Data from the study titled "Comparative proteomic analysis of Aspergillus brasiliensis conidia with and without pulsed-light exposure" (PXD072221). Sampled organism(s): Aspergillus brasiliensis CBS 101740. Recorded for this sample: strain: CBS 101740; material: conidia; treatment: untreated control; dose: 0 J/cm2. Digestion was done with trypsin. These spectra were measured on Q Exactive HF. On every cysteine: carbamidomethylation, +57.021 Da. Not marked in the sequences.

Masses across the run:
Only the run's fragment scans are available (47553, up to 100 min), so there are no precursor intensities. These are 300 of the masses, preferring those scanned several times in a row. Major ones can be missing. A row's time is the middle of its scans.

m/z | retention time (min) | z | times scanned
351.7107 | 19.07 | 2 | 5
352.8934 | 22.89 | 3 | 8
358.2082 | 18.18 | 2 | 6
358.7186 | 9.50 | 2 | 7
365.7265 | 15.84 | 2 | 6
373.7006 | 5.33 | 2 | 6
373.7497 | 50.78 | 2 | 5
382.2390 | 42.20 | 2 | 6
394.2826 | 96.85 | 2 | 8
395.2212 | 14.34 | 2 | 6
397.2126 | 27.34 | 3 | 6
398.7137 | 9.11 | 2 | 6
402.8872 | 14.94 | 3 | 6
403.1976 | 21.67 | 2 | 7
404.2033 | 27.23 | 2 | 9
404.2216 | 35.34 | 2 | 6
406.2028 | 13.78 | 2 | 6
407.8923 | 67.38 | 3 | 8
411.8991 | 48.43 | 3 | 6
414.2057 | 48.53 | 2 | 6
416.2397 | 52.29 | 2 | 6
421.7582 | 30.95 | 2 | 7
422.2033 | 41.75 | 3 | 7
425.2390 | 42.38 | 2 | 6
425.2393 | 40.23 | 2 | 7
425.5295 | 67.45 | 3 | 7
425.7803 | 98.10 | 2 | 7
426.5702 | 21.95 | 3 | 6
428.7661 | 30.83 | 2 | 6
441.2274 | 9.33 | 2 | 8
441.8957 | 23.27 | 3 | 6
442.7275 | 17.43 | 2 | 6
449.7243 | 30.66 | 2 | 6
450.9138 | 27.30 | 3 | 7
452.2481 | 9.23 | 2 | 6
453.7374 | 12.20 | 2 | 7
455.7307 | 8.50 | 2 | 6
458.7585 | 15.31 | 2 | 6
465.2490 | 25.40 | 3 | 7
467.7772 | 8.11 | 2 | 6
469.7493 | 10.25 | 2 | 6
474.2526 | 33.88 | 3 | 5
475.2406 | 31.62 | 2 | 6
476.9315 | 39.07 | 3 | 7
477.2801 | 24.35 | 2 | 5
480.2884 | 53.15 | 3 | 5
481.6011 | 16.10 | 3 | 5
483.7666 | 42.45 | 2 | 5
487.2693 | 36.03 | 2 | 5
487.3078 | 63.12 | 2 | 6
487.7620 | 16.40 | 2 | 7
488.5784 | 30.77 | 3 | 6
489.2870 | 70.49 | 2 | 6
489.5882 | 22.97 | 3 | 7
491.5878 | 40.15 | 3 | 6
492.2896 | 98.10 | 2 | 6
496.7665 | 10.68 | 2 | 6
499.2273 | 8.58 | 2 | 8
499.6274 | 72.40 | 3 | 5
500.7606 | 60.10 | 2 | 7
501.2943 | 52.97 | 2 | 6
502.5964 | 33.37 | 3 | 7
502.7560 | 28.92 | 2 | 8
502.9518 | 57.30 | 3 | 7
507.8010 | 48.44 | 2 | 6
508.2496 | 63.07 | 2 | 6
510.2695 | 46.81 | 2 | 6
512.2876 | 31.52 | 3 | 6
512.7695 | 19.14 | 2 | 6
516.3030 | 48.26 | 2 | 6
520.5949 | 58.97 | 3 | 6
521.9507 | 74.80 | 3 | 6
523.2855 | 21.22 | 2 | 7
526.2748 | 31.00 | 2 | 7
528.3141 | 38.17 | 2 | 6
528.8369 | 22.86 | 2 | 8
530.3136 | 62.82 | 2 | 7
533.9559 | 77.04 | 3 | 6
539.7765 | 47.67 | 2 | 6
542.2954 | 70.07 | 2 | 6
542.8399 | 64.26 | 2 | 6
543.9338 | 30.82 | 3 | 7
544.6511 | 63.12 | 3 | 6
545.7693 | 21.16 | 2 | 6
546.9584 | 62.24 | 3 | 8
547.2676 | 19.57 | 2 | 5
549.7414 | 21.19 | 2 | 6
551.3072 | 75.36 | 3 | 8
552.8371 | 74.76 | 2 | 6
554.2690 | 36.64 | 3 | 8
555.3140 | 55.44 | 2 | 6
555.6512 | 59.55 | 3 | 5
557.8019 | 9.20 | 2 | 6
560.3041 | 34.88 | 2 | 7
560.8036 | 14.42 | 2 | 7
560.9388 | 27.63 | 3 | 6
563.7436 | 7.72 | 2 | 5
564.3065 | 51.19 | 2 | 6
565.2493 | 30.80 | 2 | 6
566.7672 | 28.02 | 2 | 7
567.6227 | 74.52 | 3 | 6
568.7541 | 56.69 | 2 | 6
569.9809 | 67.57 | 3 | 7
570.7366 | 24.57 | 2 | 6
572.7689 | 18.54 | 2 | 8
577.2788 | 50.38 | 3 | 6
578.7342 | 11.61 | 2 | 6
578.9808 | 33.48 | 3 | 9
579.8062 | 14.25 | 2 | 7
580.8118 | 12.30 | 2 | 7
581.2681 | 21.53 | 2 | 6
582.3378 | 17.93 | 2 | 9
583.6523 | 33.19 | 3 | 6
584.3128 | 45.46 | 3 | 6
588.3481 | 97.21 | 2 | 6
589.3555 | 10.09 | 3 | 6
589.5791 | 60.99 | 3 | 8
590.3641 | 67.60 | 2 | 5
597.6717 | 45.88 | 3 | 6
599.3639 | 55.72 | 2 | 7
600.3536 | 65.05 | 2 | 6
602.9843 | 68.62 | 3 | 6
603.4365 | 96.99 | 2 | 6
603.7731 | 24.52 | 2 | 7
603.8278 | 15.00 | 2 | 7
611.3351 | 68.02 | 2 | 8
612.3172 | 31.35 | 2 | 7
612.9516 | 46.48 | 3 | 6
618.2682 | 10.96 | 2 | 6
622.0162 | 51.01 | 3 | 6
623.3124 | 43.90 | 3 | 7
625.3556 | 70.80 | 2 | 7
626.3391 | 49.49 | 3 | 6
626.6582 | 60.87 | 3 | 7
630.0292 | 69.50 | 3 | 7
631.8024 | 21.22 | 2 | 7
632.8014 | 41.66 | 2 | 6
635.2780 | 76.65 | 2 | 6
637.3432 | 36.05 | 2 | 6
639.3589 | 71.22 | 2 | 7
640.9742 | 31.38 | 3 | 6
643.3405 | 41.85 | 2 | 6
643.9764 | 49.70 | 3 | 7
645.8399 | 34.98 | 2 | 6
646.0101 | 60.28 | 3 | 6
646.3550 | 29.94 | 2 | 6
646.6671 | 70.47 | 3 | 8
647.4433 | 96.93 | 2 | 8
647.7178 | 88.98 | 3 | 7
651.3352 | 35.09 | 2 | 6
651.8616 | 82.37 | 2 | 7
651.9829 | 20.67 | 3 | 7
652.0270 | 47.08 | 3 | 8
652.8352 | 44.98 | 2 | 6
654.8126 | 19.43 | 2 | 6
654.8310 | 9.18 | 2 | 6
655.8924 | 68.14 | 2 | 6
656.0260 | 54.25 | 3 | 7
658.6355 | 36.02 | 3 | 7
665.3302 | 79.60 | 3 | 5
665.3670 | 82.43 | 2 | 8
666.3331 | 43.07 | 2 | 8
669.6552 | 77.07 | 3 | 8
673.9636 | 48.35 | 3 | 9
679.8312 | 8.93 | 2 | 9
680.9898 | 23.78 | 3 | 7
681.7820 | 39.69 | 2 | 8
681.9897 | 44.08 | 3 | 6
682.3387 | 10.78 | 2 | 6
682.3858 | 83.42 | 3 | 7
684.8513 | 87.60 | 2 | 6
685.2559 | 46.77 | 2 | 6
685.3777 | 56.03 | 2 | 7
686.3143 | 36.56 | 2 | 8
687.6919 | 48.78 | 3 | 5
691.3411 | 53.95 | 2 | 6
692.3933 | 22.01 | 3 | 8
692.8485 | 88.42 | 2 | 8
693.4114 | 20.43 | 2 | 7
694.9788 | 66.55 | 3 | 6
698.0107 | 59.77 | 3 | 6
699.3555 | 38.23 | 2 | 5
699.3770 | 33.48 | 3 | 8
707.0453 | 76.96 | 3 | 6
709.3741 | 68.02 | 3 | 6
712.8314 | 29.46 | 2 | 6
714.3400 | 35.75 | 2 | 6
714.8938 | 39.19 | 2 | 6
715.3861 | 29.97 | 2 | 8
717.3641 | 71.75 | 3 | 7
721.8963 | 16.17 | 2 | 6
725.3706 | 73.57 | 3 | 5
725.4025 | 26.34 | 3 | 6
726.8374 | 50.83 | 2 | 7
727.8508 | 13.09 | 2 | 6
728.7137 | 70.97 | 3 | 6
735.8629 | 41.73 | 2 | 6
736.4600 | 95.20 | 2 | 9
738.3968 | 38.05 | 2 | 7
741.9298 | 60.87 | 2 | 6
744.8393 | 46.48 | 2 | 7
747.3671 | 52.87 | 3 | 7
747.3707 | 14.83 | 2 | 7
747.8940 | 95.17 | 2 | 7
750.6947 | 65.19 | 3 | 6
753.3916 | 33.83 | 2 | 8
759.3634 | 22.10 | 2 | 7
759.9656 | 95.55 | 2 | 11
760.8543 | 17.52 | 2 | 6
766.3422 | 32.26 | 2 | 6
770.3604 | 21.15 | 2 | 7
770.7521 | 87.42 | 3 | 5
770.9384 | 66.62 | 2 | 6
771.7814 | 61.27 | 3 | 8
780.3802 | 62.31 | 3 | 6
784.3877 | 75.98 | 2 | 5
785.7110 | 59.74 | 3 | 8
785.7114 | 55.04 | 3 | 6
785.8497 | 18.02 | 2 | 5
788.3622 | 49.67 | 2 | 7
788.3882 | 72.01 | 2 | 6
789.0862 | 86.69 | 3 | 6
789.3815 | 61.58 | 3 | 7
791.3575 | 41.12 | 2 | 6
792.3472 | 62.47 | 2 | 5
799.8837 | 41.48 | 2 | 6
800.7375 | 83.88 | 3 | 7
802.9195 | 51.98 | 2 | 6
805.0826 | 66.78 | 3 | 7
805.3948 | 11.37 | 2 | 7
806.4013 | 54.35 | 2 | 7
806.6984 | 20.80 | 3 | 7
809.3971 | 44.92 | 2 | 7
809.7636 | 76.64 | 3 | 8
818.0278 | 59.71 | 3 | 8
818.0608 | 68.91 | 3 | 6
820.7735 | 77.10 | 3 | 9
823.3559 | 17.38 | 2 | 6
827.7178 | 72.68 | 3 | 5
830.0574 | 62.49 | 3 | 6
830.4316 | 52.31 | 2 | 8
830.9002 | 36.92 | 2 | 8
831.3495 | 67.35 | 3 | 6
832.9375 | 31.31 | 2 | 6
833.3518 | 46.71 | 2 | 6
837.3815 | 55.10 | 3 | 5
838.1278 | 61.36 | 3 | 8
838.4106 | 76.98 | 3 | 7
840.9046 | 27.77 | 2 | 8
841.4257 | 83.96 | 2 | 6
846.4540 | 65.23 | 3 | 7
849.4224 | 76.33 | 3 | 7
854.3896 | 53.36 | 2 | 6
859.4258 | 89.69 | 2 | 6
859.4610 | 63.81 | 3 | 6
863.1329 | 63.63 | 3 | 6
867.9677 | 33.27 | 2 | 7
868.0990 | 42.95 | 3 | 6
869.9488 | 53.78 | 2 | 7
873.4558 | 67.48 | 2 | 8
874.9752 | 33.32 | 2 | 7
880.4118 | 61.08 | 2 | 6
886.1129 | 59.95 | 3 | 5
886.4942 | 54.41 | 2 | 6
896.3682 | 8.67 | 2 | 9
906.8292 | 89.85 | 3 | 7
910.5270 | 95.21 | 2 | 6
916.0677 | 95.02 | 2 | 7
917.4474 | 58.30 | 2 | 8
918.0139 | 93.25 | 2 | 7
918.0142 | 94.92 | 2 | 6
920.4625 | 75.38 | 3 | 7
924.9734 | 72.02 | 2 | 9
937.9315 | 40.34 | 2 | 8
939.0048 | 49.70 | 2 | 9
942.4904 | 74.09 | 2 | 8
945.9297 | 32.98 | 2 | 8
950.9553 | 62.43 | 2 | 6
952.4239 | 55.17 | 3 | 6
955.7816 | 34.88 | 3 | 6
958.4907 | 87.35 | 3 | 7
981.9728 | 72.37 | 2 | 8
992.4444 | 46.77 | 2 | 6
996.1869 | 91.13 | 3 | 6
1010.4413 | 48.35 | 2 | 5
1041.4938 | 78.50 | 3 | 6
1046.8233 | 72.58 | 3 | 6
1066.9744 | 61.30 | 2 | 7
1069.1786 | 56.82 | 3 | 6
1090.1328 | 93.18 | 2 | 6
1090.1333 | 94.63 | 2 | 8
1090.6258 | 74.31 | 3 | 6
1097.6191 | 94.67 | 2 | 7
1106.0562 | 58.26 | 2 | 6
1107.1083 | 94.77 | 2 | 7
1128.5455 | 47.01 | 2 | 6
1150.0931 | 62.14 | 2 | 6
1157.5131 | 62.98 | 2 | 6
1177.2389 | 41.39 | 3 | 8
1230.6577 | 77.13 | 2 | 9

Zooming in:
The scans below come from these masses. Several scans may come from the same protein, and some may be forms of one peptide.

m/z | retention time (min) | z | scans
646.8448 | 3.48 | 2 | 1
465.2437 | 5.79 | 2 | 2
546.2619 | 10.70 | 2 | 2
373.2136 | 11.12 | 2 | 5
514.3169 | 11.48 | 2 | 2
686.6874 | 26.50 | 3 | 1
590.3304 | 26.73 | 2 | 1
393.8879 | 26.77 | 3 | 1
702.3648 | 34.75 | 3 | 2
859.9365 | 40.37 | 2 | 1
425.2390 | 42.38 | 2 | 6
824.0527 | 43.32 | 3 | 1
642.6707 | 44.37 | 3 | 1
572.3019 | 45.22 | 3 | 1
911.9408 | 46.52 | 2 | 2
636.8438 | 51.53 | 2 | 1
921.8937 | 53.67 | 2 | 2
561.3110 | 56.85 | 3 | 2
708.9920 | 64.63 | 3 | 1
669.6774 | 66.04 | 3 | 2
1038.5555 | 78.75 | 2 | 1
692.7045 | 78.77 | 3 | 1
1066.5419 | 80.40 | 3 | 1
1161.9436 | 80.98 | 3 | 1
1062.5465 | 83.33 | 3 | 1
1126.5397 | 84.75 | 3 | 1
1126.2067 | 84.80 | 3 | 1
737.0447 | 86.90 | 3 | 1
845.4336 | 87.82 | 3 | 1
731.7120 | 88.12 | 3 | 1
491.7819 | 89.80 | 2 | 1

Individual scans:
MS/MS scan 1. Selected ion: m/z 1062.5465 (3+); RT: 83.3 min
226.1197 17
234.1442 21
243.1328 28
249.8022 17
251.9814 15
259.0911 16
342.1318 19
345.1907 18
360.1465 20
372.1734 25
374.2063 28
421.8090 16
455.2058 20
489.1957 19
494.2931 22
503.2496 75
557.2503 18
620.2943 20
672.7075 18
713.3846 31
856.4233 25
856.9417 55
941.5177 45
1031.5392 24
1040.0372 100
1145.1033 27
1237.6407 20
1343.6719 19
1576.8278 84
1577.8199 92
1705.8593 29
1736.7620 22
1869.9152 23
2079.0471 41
Best match: IEETFFGAPIPLYEPIESGEKDNIFISK selected as M+2, probable
Source protein: Rab GDP dissociation inhibitor (ASPBRDRAFT_115553, A0A1L9UXN8)
Assignments:
1040.04  y18++
1577.82  y14 iso1
1576.83  y14
503.25  int PLYE
2079.05  y18
713.38  int PIPLYE
1705.86  y15
243.13  b2
374.21  int PLY
1145.10  y20++
372.17  b3
1031.54  y18-NH3++
494.29  y4
234.14  y2
1237.64  y11
620.29  b5
455.21  b4-H2O
226.12  int GAP
259.09  int EE

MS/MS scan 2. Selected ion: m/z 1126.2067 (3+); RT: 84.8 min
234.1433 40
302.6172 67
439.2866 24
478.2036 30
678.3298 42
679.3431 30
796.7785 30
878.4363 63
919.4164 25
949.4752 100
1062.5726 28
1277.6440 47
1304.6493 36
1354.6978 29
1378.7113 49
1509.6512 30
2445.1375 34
Best match: EATVSDSDKPYSEVLDNFTSQLASLSLEDSK selected as M+1, uncertain
Source protein: cysteine--tRNA ligase (ASPBRDRAFT_114710, A0A1L9UZW4), if the peptide is right
Assignments:
949.48  y9
878.44  y8
1378.71  y13
1277.64  y12
678.33  y6
234.14  y2
478.20  y4
1062.57  y10

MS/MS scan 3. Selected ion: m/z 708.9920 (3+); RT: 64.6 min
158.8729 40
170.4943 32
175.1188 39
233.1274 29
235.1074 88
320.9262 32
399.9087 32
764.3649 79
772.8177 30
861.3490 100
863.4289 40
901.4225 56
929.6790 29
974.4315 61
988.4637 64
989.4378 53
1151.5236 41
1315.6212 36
Best match: DFVGHSM[Oxidation]ALYSSDEYFLK, uncertain
Source protein: Rab GDP dissociation inhibitor (ASPBRDRAFT_115553, A0A1L9UXN8), if the peptide is right
Assignments:
861.35  b8
235.11  a2
974.43  b9
901.42  y7
1151.52  y9

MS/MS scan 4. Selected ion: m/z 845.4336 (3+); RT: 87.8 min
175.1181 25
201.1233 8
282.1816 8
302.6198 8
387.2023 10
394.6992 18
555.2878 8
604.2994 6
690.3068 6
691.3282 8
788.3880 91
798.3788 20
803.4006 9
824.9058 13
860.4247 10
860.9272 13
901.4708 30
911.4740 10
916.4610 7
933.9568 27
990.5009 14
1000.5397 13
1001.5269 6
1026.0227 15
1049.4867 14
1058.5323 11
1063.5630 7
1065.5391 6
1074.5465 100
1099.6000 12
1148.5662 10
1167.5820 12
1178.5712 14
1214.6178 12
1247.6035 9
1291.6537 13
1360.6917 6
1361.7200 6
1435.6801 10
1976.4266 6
Best match: unknown

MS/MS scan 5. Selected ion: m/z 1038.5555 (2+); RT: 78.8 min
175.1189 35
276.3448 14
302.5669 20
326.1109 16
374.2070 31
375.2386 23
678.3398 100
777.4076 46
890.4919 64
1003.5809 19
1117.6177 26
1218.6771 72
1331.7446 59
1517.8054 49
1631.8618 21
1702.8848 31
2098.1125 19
Best match: LLM[Oxidation]ANGELTNILVSTDVTR, secure
Source protein: Rab GDP dissociation inhibitor (ASPBRDRAFT_115553, A0A1L9UXN8)
Assignments:
678.34  y6
1218.68  y11
890.49  y8
1331.74  y12
1517.81  y14
777.41  y7
175.12  y1
374.21  b3
1702.88  y16
1117.62  y10
375.24  y3
1631.86  y15
1003.58  y9

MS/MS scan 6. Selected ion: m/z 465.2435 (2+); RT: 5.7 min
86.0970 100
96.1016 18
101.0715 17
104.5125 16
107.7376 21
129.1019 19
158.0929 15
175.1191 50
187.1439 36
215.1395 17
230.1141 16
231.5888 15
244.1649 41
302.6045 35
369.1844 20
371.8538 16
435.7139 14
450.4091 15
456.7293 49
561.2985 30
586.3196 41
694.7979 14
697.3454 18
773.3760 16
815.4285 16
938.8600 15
Best match: RPDIGSER, probable
Source protein: Elongation factor Tu (ASPBRDRAFT_122169, A0A1L9UQ07)
Assignments:
86.10  imm(L/I)
175.12  y1
456.73  prec-NH3++
561.30  y5
369.18  b3
773.38  y7
158.09  y1-NH3

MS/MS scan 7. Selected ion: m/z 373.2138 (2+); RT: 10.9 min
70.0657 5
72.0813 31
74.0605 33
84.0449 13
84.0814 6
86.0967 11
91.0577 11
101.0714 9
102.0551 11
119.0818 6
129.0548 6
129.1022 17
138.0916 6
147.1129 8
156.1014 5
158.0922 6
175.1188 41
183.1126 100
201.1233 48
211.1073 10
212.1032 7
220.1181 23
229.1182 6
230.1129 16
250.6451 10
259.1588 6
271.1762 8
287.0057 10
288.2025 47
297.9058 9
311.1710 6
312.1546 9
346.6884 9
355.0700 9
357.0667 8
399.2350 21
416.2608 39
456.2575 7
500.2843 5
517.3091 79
Best match: no peptide assigned

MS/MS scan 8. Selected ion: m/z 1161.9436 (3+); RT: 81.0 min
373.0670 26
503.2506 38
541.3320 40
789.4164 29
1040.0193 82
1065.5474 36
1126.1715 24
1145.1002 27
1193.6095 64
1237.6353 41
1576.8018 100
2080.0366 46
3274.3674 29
Best match: LGKIEETFFGAPIPLYEPIESGEKDNIFISK selected as M+2, uncertain
Source protein: Rab GDP dissociation inhibitor (ASPBRDRAFT_115553, A0A1L9UXN8), if the peptide is right
Assignments:
1576.80  y14
1040.02  y18++
1193.61  b11
1237.64  y11
541.33  b5
1065.55  b9
1145.10  y20++

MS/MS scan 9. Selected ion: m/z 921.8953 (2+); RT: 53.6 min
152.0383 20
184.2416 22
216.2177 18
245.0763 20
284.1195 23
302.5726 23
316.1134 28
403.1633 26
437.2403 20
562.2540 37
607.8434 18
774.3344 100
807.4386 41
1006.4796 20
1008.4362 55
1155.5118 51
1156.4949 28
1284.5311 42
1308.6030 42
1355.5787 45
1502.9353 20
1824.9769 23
Best match: TADEAAEFSFPDGDQSR, probable
Source protein: Elongation factor Tu (ASPBRDRAFT_122169, A0A1L9UQ07)
Assignments:
774.33  y7
1008.44  y9
1155.51  y10
1355.58  y12
1284.53  y11
562.25  y5
316.11  int ADE
245.08  int DE

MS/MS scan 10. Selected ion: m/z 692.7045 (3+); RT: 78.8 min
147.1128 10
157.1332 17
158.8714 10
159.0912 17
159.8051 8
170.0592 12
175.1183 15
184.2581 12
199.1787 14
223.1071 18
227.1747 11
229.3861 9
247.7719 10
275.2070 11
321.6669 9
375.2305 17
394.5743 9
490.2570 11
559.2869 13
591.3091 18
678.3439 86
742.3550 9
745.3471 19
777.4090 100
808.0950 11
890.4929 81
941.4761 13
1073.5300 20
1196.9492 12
Same neutral mass as scan 5, at another charge and at about the same time. Recurring here: scan 5's y1, y3, y6, y7 and y8.
Best match: LLM[Oxidation]ANGELTNILVSTDVTR, secure
Source protein: Rab GDP dissociation inhibitor (ASPBRDRAFT_115553, A0A1L9UXN8)
Assignments:
777.41  y7
678.34  y6
890.49  y8
1073.53  b10
745.35  b7
591.31  y5
375.23  y3
175.12  y1
199.18  a2
559.29  b5
941.48  b9-H2O
490.26  y4
227.17  b2

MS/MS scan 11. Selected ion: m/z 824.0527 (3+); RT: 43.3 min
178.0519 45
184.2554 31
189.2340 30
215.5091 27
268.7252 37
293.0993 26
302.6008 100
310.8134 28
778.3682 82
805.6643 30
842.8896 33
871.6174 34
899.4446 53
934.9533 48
Best match: ENDELALEGPGAESAAPSADDVRR selected as M+1, uncertain / EN[Deamidated]DELALEGPGAESAAPSADDVRR, outside chance
Deamidation and a 13C precursor both add about 1 Da.
Source protein: Histone acetyltransferase ESA1 (ASPBRDRAFT_71649, A0A1L9UV75), if the peptide is right
Assignments for the leading candidate:
778.37  y16++
899.44  y18++
934.95  y19++
842.89  y17++

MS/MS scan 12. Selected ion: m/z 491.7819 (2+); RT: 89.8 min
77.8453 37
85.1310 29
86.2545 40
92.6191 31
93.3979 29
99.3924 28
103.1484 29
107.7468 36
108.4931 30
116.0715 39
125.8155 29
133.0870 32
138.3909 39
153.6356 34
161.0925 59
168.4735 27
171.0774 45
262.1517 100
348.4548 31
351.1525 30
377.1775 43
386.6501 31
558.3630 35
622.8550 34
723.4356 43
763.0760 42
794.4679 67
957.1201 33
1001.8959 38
Best match: no confident match

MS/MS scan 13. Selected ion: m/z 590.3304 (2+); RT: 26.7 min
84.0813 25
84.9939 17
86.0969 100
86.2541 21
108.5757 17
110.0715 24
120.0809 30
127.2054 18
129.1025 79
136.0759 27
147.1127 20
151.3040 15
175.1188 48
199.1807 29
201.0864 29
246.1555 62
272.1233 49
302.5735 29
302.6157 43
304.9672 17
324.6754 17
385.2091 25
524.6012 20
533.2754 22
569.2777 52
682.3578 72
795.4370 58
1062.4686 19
Best match: EAALLIAHDAR, secure
Source protein: Histone acetyltransferase ESA1 (ASPBRDRAFT_71649, A0A1L9UV75)
Assignments:
86.10  imm(L/I)
682.36  y6
246.16  y2
569.28  y5
272.12  b3
175.12  y1
201.09  b2
385.21  b4
110.07  imm(H)

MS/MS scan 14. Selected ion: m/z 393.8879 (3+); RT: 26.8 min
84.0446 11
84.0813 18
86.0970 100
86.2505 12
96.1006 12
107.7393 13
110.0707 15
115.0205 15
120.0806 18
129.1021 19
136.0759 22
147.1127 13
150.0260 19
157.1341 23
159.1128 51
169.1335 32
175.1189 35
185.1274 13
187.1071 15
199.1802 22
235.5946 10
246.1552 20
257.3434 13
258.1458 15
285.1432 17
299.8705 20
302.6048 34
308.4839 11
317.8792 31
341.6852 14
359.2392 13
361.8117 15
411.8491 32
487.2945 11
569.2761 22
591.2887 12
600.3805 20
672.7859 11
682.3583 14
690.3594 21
The same neutral mass as scan 13, in a different charge state and at about the same time. Recurring here: scan 13's y1, y2, y5 and y6.
Best match: EAALLIAHDAR, probable
Source protein: Histone acetyltransferase ESA1 (ASPBRDRAFT_71649, A0A1L9UV75)
Assignments:
86.10  imm(L/I)
175.12  y1
569.28  y5
246.16  y2
285.14  y5++
110.07  imm(H)
682.36  y6
341.69  y6++
84.04  imm(E-H2O)

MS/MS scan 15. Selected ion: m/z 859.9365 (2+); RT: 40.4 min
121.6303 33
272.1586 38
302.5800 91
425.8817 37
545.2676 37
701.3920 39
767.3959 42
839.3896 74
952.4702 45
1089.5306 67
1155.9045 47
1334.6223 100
Best match: GITISSAHIEYATEAR, probable
Source protein: Elongation factor Tu (ASPBRDRAFT_122169, A0A1L9UQ07)
Assignments:
1334.62  y12
839.39  y7
1089.53  y9
952.47  y8
767.40  b8
272.16  b3
545.27  y9++

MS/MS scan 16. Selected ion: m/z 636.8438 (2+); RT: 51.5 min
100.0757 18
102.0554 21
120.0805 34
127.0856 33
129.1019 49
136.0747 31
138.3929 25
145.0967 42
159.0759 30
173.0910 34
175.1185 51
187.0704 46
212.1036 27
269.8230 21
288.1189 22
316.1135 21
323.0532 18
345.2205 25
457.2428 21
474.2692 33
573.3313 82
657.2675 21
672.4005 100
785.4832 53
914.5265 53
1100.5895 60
Best match: ATGEELVVEGLR, secure
Source protein: Rab GDP dissociation inhibitor (ASPBRDRAFT_115553, A0A1L9UXN8)
Assignments:
672.40  y6
573.33  y5
1100.59  y10
785.48  y7
914.53  y8
175.12  y1
187.07  int GE
145.10  a2
173.09  b2
474.27  y4
159.08  int TG
212.10  b3-H2O
345.22  y3
288.12  int TGE
316.11  int GEE
102.06  imm(E)
457.24  y4-NH3

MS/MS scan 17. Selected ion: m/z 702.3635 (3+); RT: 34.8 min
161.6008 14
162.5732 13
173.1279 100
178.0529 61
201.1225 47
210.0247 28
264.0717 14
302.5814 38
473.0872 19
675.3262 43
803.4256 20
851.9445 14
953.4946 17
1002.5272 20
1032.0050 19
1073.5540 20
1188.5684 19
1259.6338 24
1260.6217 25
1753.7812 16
Best match: TVTTTASAIADAAQKPDAASSK, probable
Source protein: cysteine--tRNA ligase (ASPBRDRAFT_114710, A0A1L9UZW4)
Assignments:
173.13  a2
201.12  b2
675.33  y7
1259.63  y13
1073.55  y11
1002.53  y10
803.43  y8
1188.57  y12
851.94  y18++

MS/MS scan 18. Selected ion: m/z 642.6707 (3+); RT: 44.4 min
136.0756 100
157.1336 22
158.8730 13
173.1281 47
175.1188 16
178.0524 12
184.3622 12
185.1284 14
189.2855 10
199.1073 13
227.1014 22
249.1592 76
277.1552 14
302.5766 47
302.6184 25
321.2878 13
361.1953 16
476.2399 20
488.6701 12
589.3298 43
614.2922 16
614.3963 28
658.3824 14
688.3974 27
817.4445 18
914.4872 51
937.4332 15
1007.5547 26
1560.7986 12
Best match: YIAEHPTVTPEVLETAR, secure
Source protein: cysteine--tRNA ligase (ASPBRDRAFT_114710, A0A1L9UZW4)
Assignments:
136.08  imm(Y)
249.16  a2
914.49  y8
589.33  y5
688.40  y6
227.10  int PE
157.13  int IA-CO
476.24  y4
817.44  y7
175.12  y1
614.29  b5
185.13  int IA
277.16  b2
199.11  int PT
1560.80  y14-H2O

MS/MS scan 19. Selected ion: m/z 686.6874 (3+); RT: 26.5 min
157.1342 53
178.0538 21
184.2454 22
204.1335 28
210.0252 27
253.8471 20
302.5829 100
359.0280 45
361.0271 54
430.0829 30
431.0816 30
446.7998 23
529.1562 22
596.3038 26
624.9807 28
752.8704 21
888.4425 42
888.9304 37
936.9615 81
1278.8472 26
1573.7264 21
Best match: unidentified

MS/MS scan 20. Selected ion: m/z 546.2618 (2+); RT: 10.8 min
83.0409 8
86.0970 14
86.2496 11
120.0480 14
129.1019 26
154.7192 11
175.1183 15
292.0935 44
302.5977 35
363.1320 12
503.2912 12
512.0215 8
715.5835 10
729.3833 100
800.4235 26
Best match: SGM[Oxidation]APETINR, probable
Source protein: Rab GDP dissociation inhibitor (ASPBRDRAFT_115553, A0A1L9UXN8)
Assignments:
729.38  y6
292.09  b3
800.42  y7
175.12  y1
86.10  imm(L/I)
503.29  y4
363.13  b4

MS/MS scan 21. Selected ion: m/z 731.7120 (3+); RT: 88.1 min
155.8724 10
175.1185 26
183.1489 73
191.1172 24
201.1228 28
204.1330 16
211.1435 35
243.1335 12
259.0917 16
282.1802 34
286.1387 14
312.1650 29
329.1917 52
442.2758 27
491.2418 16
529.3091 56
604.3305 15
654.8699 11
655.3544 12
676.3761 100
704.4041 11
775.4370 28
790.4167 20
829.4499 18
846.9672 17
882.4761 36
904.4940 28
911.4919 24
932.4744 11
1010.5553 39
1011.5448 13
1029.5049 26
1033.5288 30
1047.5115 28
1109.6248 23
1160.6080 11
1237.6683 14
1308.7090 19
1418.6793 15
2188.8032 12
Best match: DLDKPFLMSIEEVFSIPGR, secure
Source protein: Elongation factor Tu (ASPBRDRAFT_122169, A0A1L9UQ07)
Assignments:
676.38  y6
183.15  int IP-CO
529.31  y5
329.19  y3
211.14  int IP
1033.53  y9
312.17  y3-NH3
1047.51  b9
904.49  y8
775.44  y7
201.12  a2
442.28  y4
175.12  y1
1029.50  b9-H2O
829.45  b7
259.09  int EE
1418.68  b12
243.13  int IE
1160.61  b10
Apparently also in the isolation window: FAPIALGDVAQVVAHVLTGEGK/3 at m/z 731.41, with y2 204.13, y5 491.24, y6 604.33, y9 911.49, y10 1010.56, y11 1109.62

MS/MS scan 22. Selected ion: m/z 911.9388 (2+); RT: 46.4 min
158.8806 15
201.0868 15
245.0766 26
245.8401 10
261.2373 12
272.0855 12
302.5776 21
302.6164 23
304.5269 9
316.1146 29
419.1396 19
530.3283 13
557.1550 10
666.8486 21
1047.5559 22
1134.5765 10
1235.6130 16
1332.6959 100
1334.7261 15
Best match: SSDEAPTSSSETLAQALK selected as M+1, uncertain
Source protein: cysteine--tRNA ligase (ASPBRDRAFT_114710, A0A1L9UZW4), if the peptide is right
Assignments:
1332.70  y13
316.11  int DEA
245.08  int DE
1047.56  y10
666.85  y13++
419.14  b4
201.09  int EA
530.33  y5
272.09  b3-H2O

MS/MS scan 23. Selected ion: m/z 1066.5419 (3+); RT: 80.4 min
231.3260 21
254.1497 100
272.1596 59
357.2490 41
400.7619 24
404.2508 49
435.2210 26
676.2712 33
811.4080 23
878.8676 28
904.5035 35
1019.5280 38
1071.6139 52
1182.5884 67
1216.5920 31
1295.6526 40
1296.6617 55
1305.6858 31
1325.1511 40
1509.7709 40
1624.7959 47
Best match: LSAIYGGTYMLNTSVDDVLYDESGKVSGIK selected as M+2, uncertain
Source protein: Rab GDP dissociation inhibitor (ASPBRDRAFT_115553, A0A1L9UXN8), if the peptide is right
Assignments:
254.15  b3-H2O
1182.59  y11
272.16  b3
404.25  y4
1624.80  y15
1509.77  y14
1019.53  y10
904.50  y9
435.22  int SAIY

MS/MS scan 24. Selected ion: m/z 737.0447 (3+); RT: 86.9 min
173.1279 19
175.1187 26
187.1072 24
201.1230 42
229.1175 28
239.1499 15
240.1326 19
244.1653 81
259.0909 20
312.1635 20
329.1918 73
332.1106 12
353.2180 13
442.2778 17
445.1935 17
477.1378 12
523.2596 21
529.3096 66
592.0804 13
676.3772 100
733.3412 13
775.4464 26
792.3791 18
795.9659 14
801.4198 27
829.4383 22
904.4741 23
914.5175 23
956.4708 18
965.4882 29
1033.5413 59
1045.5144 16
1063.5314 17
Against scan 21, this peptide measures about 16.00 Da heavier. Recurring here: scan 21's y1, y3, y4, y5, y6, y7, y8 and y9.
Best match: DLDKPFLM[Oxidation]SIEEVFSIPGR, secure
Source protein: Elongation factor Tu (ASPBRDRAFT_122169, A0A1L9UQ07)
Assignments:
676.38  y6
329.19  y3
529.31  y5
1033.54  y9
201.12  a2
229.12  b2
775.45  y7
175.12  y1
904.47  y8
829.44  b7
523.26  b9-H2O++
312.16  y3-NH3
259.09  int EE
442.28  y4
1045.51  b9-H2O

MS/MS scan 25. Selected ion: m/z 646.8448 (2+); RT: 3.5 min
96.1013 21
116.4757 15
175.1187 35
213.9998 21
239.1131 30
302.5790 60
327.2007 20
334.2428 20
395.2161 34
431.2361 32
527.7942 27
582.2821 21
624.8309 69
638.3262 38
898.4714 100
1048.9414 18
Best match: THRPVAAEAGQR, probable
Source protein: Elongation factor Tu (ASPBRDRAFT_122169, A0A1L9UQ07)
Assignments:
898.47  y9
638.33  prec-NH3++
175.12  y1
395.22  b3
431.24  y4
239.11  b2
527.79  y10++

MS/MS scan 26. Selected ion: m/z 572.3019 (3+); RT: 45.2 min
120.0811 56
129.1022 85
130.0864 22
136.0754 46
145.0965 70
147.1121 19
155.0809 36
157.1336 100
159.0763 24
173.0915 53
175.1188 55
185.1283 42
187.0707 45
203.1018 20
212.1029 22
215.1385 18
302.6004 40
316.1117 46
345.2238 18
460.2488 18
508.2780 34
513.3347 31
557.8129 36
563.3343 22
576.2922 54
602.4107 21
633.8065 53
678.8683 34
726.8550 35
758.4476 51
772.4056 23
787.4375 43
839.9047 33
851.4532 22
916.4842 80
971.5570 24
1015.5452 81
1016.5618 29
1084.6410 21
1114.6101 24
Relative to scan 16, the neutral mass is about 442.21 Da heavier. Shared peaks include that scan's b2. Shifted by that mass: that scan's y3 to 787.44 (y7 here), y4 to 916.48 (y8 here), y5 to 1015.55 (y9 here), y6 to 1114.61 (y10 here).
Best match: ATGEELVVEGLREGQK, probable
Source protein: Rab GDP dissociation inhibitor (ASPBRDRAFT_115553, A0A1L9UXN8)
Assignments:
129.10  y1-H2O
1015.55  y9
916.48  y8
145.10  a2
173.09  b2
316.11  int GEE
787.44  y7
155.08  b2-H2O
557.81  y10++
678.87  y12++
508.28  y9++
1114.61  y10
130.09  y1-NH3
212.10  b3-H2O
147.11  y1
Apparently also in the isolation window: ALDNAM[Oxidation]LNVGLKDVAR/3 at m/z 572.64, with y1 175.12, b2 185.13, y3 345.22, y4 460.25, y7 758.45, y9 971.56, y10 1084.64

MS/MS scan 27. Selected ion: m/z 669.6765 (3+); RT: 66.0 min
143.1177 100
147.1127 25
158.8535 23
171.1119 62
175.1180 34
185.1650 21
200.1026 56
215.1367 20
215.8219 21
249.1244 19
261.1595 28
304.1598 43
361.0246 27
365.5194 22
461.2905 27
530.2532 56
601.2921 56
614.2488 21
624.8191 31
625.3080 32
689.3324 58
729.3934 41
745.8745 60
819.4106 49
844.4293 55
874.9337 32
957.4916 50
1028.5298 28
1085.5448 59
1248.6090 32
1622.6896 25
Best match: GLAQFLEYGAIDKAPEER, secure
Source protein: Elongation factor Tu (ASPBRDRAFT_122169, A0A1L9UQ07)
Assignments:
143.12  a2
171.11  b2
745.87  y13++
1085.54  y10
689.33  y12++
530.25  y4
200.10  int AQ
601.29  y5
957.49  y8
819.41  y14++
304.16  y2
729.39  y6
175.12  y1
874.93  y15-NH3++
1248.61  y11
624.82  y11++
1028.53  y9
261.16  int FL

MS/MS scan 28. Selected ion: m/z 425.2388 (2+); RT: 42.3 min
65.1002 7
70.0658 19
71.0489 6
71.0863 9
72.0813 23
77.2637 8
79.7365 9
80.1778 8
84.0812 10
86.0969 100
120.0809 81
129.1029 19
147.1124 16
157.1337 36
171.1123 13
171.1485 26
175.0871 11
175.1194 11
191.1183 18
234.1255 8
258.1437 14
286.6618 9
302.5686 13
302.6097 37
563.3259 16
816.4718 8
Best match: unassigned

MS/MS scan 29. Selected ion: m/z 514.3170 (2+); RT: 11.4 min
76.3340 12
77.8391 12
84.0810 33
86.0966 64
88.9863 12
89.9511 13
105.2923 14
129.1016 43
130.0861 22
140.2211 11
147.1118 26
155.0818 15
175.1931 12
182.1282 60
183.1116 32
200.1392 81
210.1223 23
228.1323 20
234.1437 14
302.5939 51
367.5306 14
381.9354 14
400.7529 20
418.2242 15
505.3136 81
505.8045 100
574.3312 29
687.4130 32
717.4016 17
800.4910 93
Best match: QVLIRPSSK, secure
Source protein: 40S ribosomal protein S22 (ASPBRDRAFT_72679, A0A1L9URM4)
Assignments:
505.80  prec-NH3++
800.49  y7
505.31  prec-H2O++
200.14  a2
86.10  imm(L/I)
129.10  y1-H2O
84.08  imm(K-NH3)
687.41  y6
574.33  y5
147.11  y1
210.12  b2-H2O
130.09  y1-NH3
228.13  b2
400.75  y7++
418.22  y4
234.14  y2

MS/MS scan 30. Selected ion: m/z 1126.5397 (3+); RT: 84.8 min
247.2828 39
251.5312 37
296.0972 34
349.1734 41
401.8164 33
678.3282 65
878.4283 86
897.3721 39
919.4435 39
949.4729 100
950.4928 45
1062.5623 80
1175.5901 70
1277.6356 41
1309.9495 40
Best match: EATVSDSDKPYSEVLDNFTSQLASLSLEDSK selected as M+2, uncertain
Source protein: cysteine--tRNA ligase (ASPBRDRAFT_114710, A0A1L9UZW4), if the peptide is right
Assignments:
949.47  y9
878.43  y8
1062.56  y10
678.33  y6
1277.64  y12
349.17  y3

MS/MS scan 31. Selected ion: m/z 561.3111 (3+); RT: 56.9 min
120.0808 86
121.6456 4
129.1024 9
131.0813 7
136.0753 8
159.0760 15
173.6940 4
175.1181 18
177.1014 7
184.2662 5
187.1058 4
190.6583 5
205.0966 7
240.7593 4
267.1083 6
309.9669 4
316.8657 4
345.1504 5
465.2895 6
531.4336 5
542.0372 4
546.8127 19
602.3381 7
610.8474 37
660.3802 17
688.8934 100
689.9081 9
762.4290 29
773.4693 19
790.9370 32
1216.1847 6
Best match: TGFGVQYRPQLFIR, secure
Source protein: Elongation factor Tu (ASPBRDRAFT_122169, A0A1L9UQ07)
Assignments:
688.89  y11++
120.08  imm(F)
610.85  y9++
790.94  y13++
762.43  y12++
773.47  y6
546.81  y8++
175.12  y1
660.38  y10++
159.08  b2
136.08  imm(Y)
131.08  a2
205.10  int GF
602.34  y9-NH3++
177.10  int GF-CO
465.29  y7++
345.15  b4-H2O

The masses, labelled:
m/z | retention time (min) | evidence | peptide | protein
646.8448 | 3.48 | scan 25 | THRPVAAEAGQR | Elongation factor Tu (A0A1L9UQ07)
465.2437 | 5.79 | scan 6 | RPDIGSER | Elongation factor Tu (A0A1L9UQ07)
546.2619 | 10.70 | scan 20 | SGM[Oxidation]APETINR | Rab GDP dissociation inhibitor (A0A1L9UXN8)
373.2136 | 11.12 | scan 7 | no label | -
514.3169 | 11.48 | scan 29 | QVLIRPSSK | 40S ribosomal protein S22 (A0A1L9URM4)
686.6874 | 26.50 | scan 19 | no label | -
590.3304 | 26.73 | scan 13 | EAALLIAHDAR | Histone acetyltransferase ESA1 (A0A1L9UV75)
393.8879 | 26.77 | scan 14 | EAALLIAHDAR | Histone acetyltransferase ESA1 (A0A1L9UV75)
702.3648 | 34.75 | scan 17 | TVTTTASAIADAAQKPDAASSK | cysteine--tRNA ligase (A0A1L9UZW4)
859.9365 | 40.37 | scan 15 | GITISSAHIEYATEAR | Elongation factor Tu (A0A1L9UQ07)
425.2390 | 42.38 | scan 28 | no label | -
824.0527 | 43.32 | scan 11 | ENDELALEGPGAESAAPSADDVRR selected as M+1 (only a guess) | Histone acetyltransferase ESA1 (A0A1L9UV75), if the peptide is right
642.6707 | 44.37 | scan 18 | YIAEHPTVTPEVLETAR | cysteine--tRNA ligase (A0A1L9UZW4)
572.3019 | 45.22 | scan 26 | ATGEELVVEGLREGQK | Rab GDP dissociation inhibitor (A0A1L9UXN8)
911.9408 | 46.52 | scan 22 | SSDEAPTSSSETLAQALK selected as M+1 (uncertain) | cysteine--tRNA ligase (A0A1L9UZW4), if the peptide is right
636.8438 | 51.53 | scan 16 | ATGEELVVEGLR | Rab GDP dissociation inhibitor (A0A1L9UXN8)
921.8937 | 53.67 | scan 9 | TADEAAEFSFPDGDQSR | Elongation factor Tu (A0A1L9UQ07)
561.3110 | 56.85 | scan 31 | TGFGVQYRPQLFIR | Elongation factor Tu (A0A1L9UQ07)
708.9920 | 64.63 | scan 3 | DFVGHSM[Oxidation]ALYSSDEYFLK (uncertain) | Rab GDP dissociation inhibitor (A0A1L9UXN8), if the peptide is right
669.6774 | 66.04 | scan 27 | GLAQFLEYGAIDKAPEER | Elongation factor Tu (A0A1L9UQ07)
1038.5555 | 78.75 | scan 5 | LLM[Oxidation]ANGELTNILVSTDVTR | Rab GDP dissociation inhibitor (A0A1L9UXN8)
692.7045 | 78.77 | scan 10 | LLM[Oxidation]ANGELTNILVSTDVTR | Rab GDP dissociation inhibitor (A0A1L9UXN8)
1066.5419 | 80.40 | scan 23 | LSAIYGGTYMLNTSVDDVLYDESGKVSGIK selected as M+2 (uncertain) | Rab GDP dissociation inhibitor (A0A1L9UXN8), if the peptide is right
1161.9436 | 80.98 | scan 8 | LGKIEETFFGAPIPLYEPIESGEKDNIFISK selected as M+2 (uncertain) | Rab GDP dissociation inhibitor (A0A1L9UXN8), if the peptide is right
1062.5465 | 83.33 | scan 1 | IEETFFGAPIPLYEPIESGEKDNIFISK selected as M+2 | Rab GDP dissociation inhibitor (A0A1L9UXN8)
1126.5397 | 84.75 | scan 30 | EATVSDSDKPYSEVLDNFTSQLASLSLEDSK selected as M+2 (uncertain) | cysteine--tRNA ligase (A0A1L9UZW4), if the peptide is right
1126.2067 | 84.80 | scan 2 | EATVSDSDKPYSEVLDNFTSQLASLSLEDSK selected as M+1 (uncertain) | cysteine--tRNA ligase (A0A1L9UZW4), if the peptide is right
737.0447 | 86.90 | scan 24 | DLDKPFLM[Oxidation]SIEEVFSIPGR | Elongation factor Tu (A0A1L9UQ07)
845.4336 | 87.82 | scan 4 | no label | -
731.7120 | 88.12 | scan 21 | DLDKPFLMSIEEVFSIPGR | Elongation factor Tu (A0A1L9UQ07)
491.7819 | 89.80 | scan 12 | no label | -

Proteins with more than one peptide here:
- Scans 1, 5, 10, 16, 20 and 26: 5 peptides of Rab GDP dissociation inhibitor (ASPBRDRAFT_115553, A0A1L9UXN8). These scans cover residues 85-103, 210-219, 400-427 and 449-464 of its 468 residues. Scans 3, 8 and 23 may belong here too.
- Scans 6, 9, 15, 21, 24, 25, 27 and 31: 7 peptides of Elongation factor Tu (ASPBRDRAFT_122169, A0A1L9UQ07). These scans cover residues 80-97, 100-115, 223-230, 248-266, 364-394 and 408-419 of its 439 residues.
- Scans 17 and 18: 2 peptides of cysteine--tRNA ligase (ASPBRDRAFT_114710, A0A1L9UZW4). These scans cover residues 111-127 and 186-207 of its 801 residues. Scans 2, 22 and 30 may belong here too.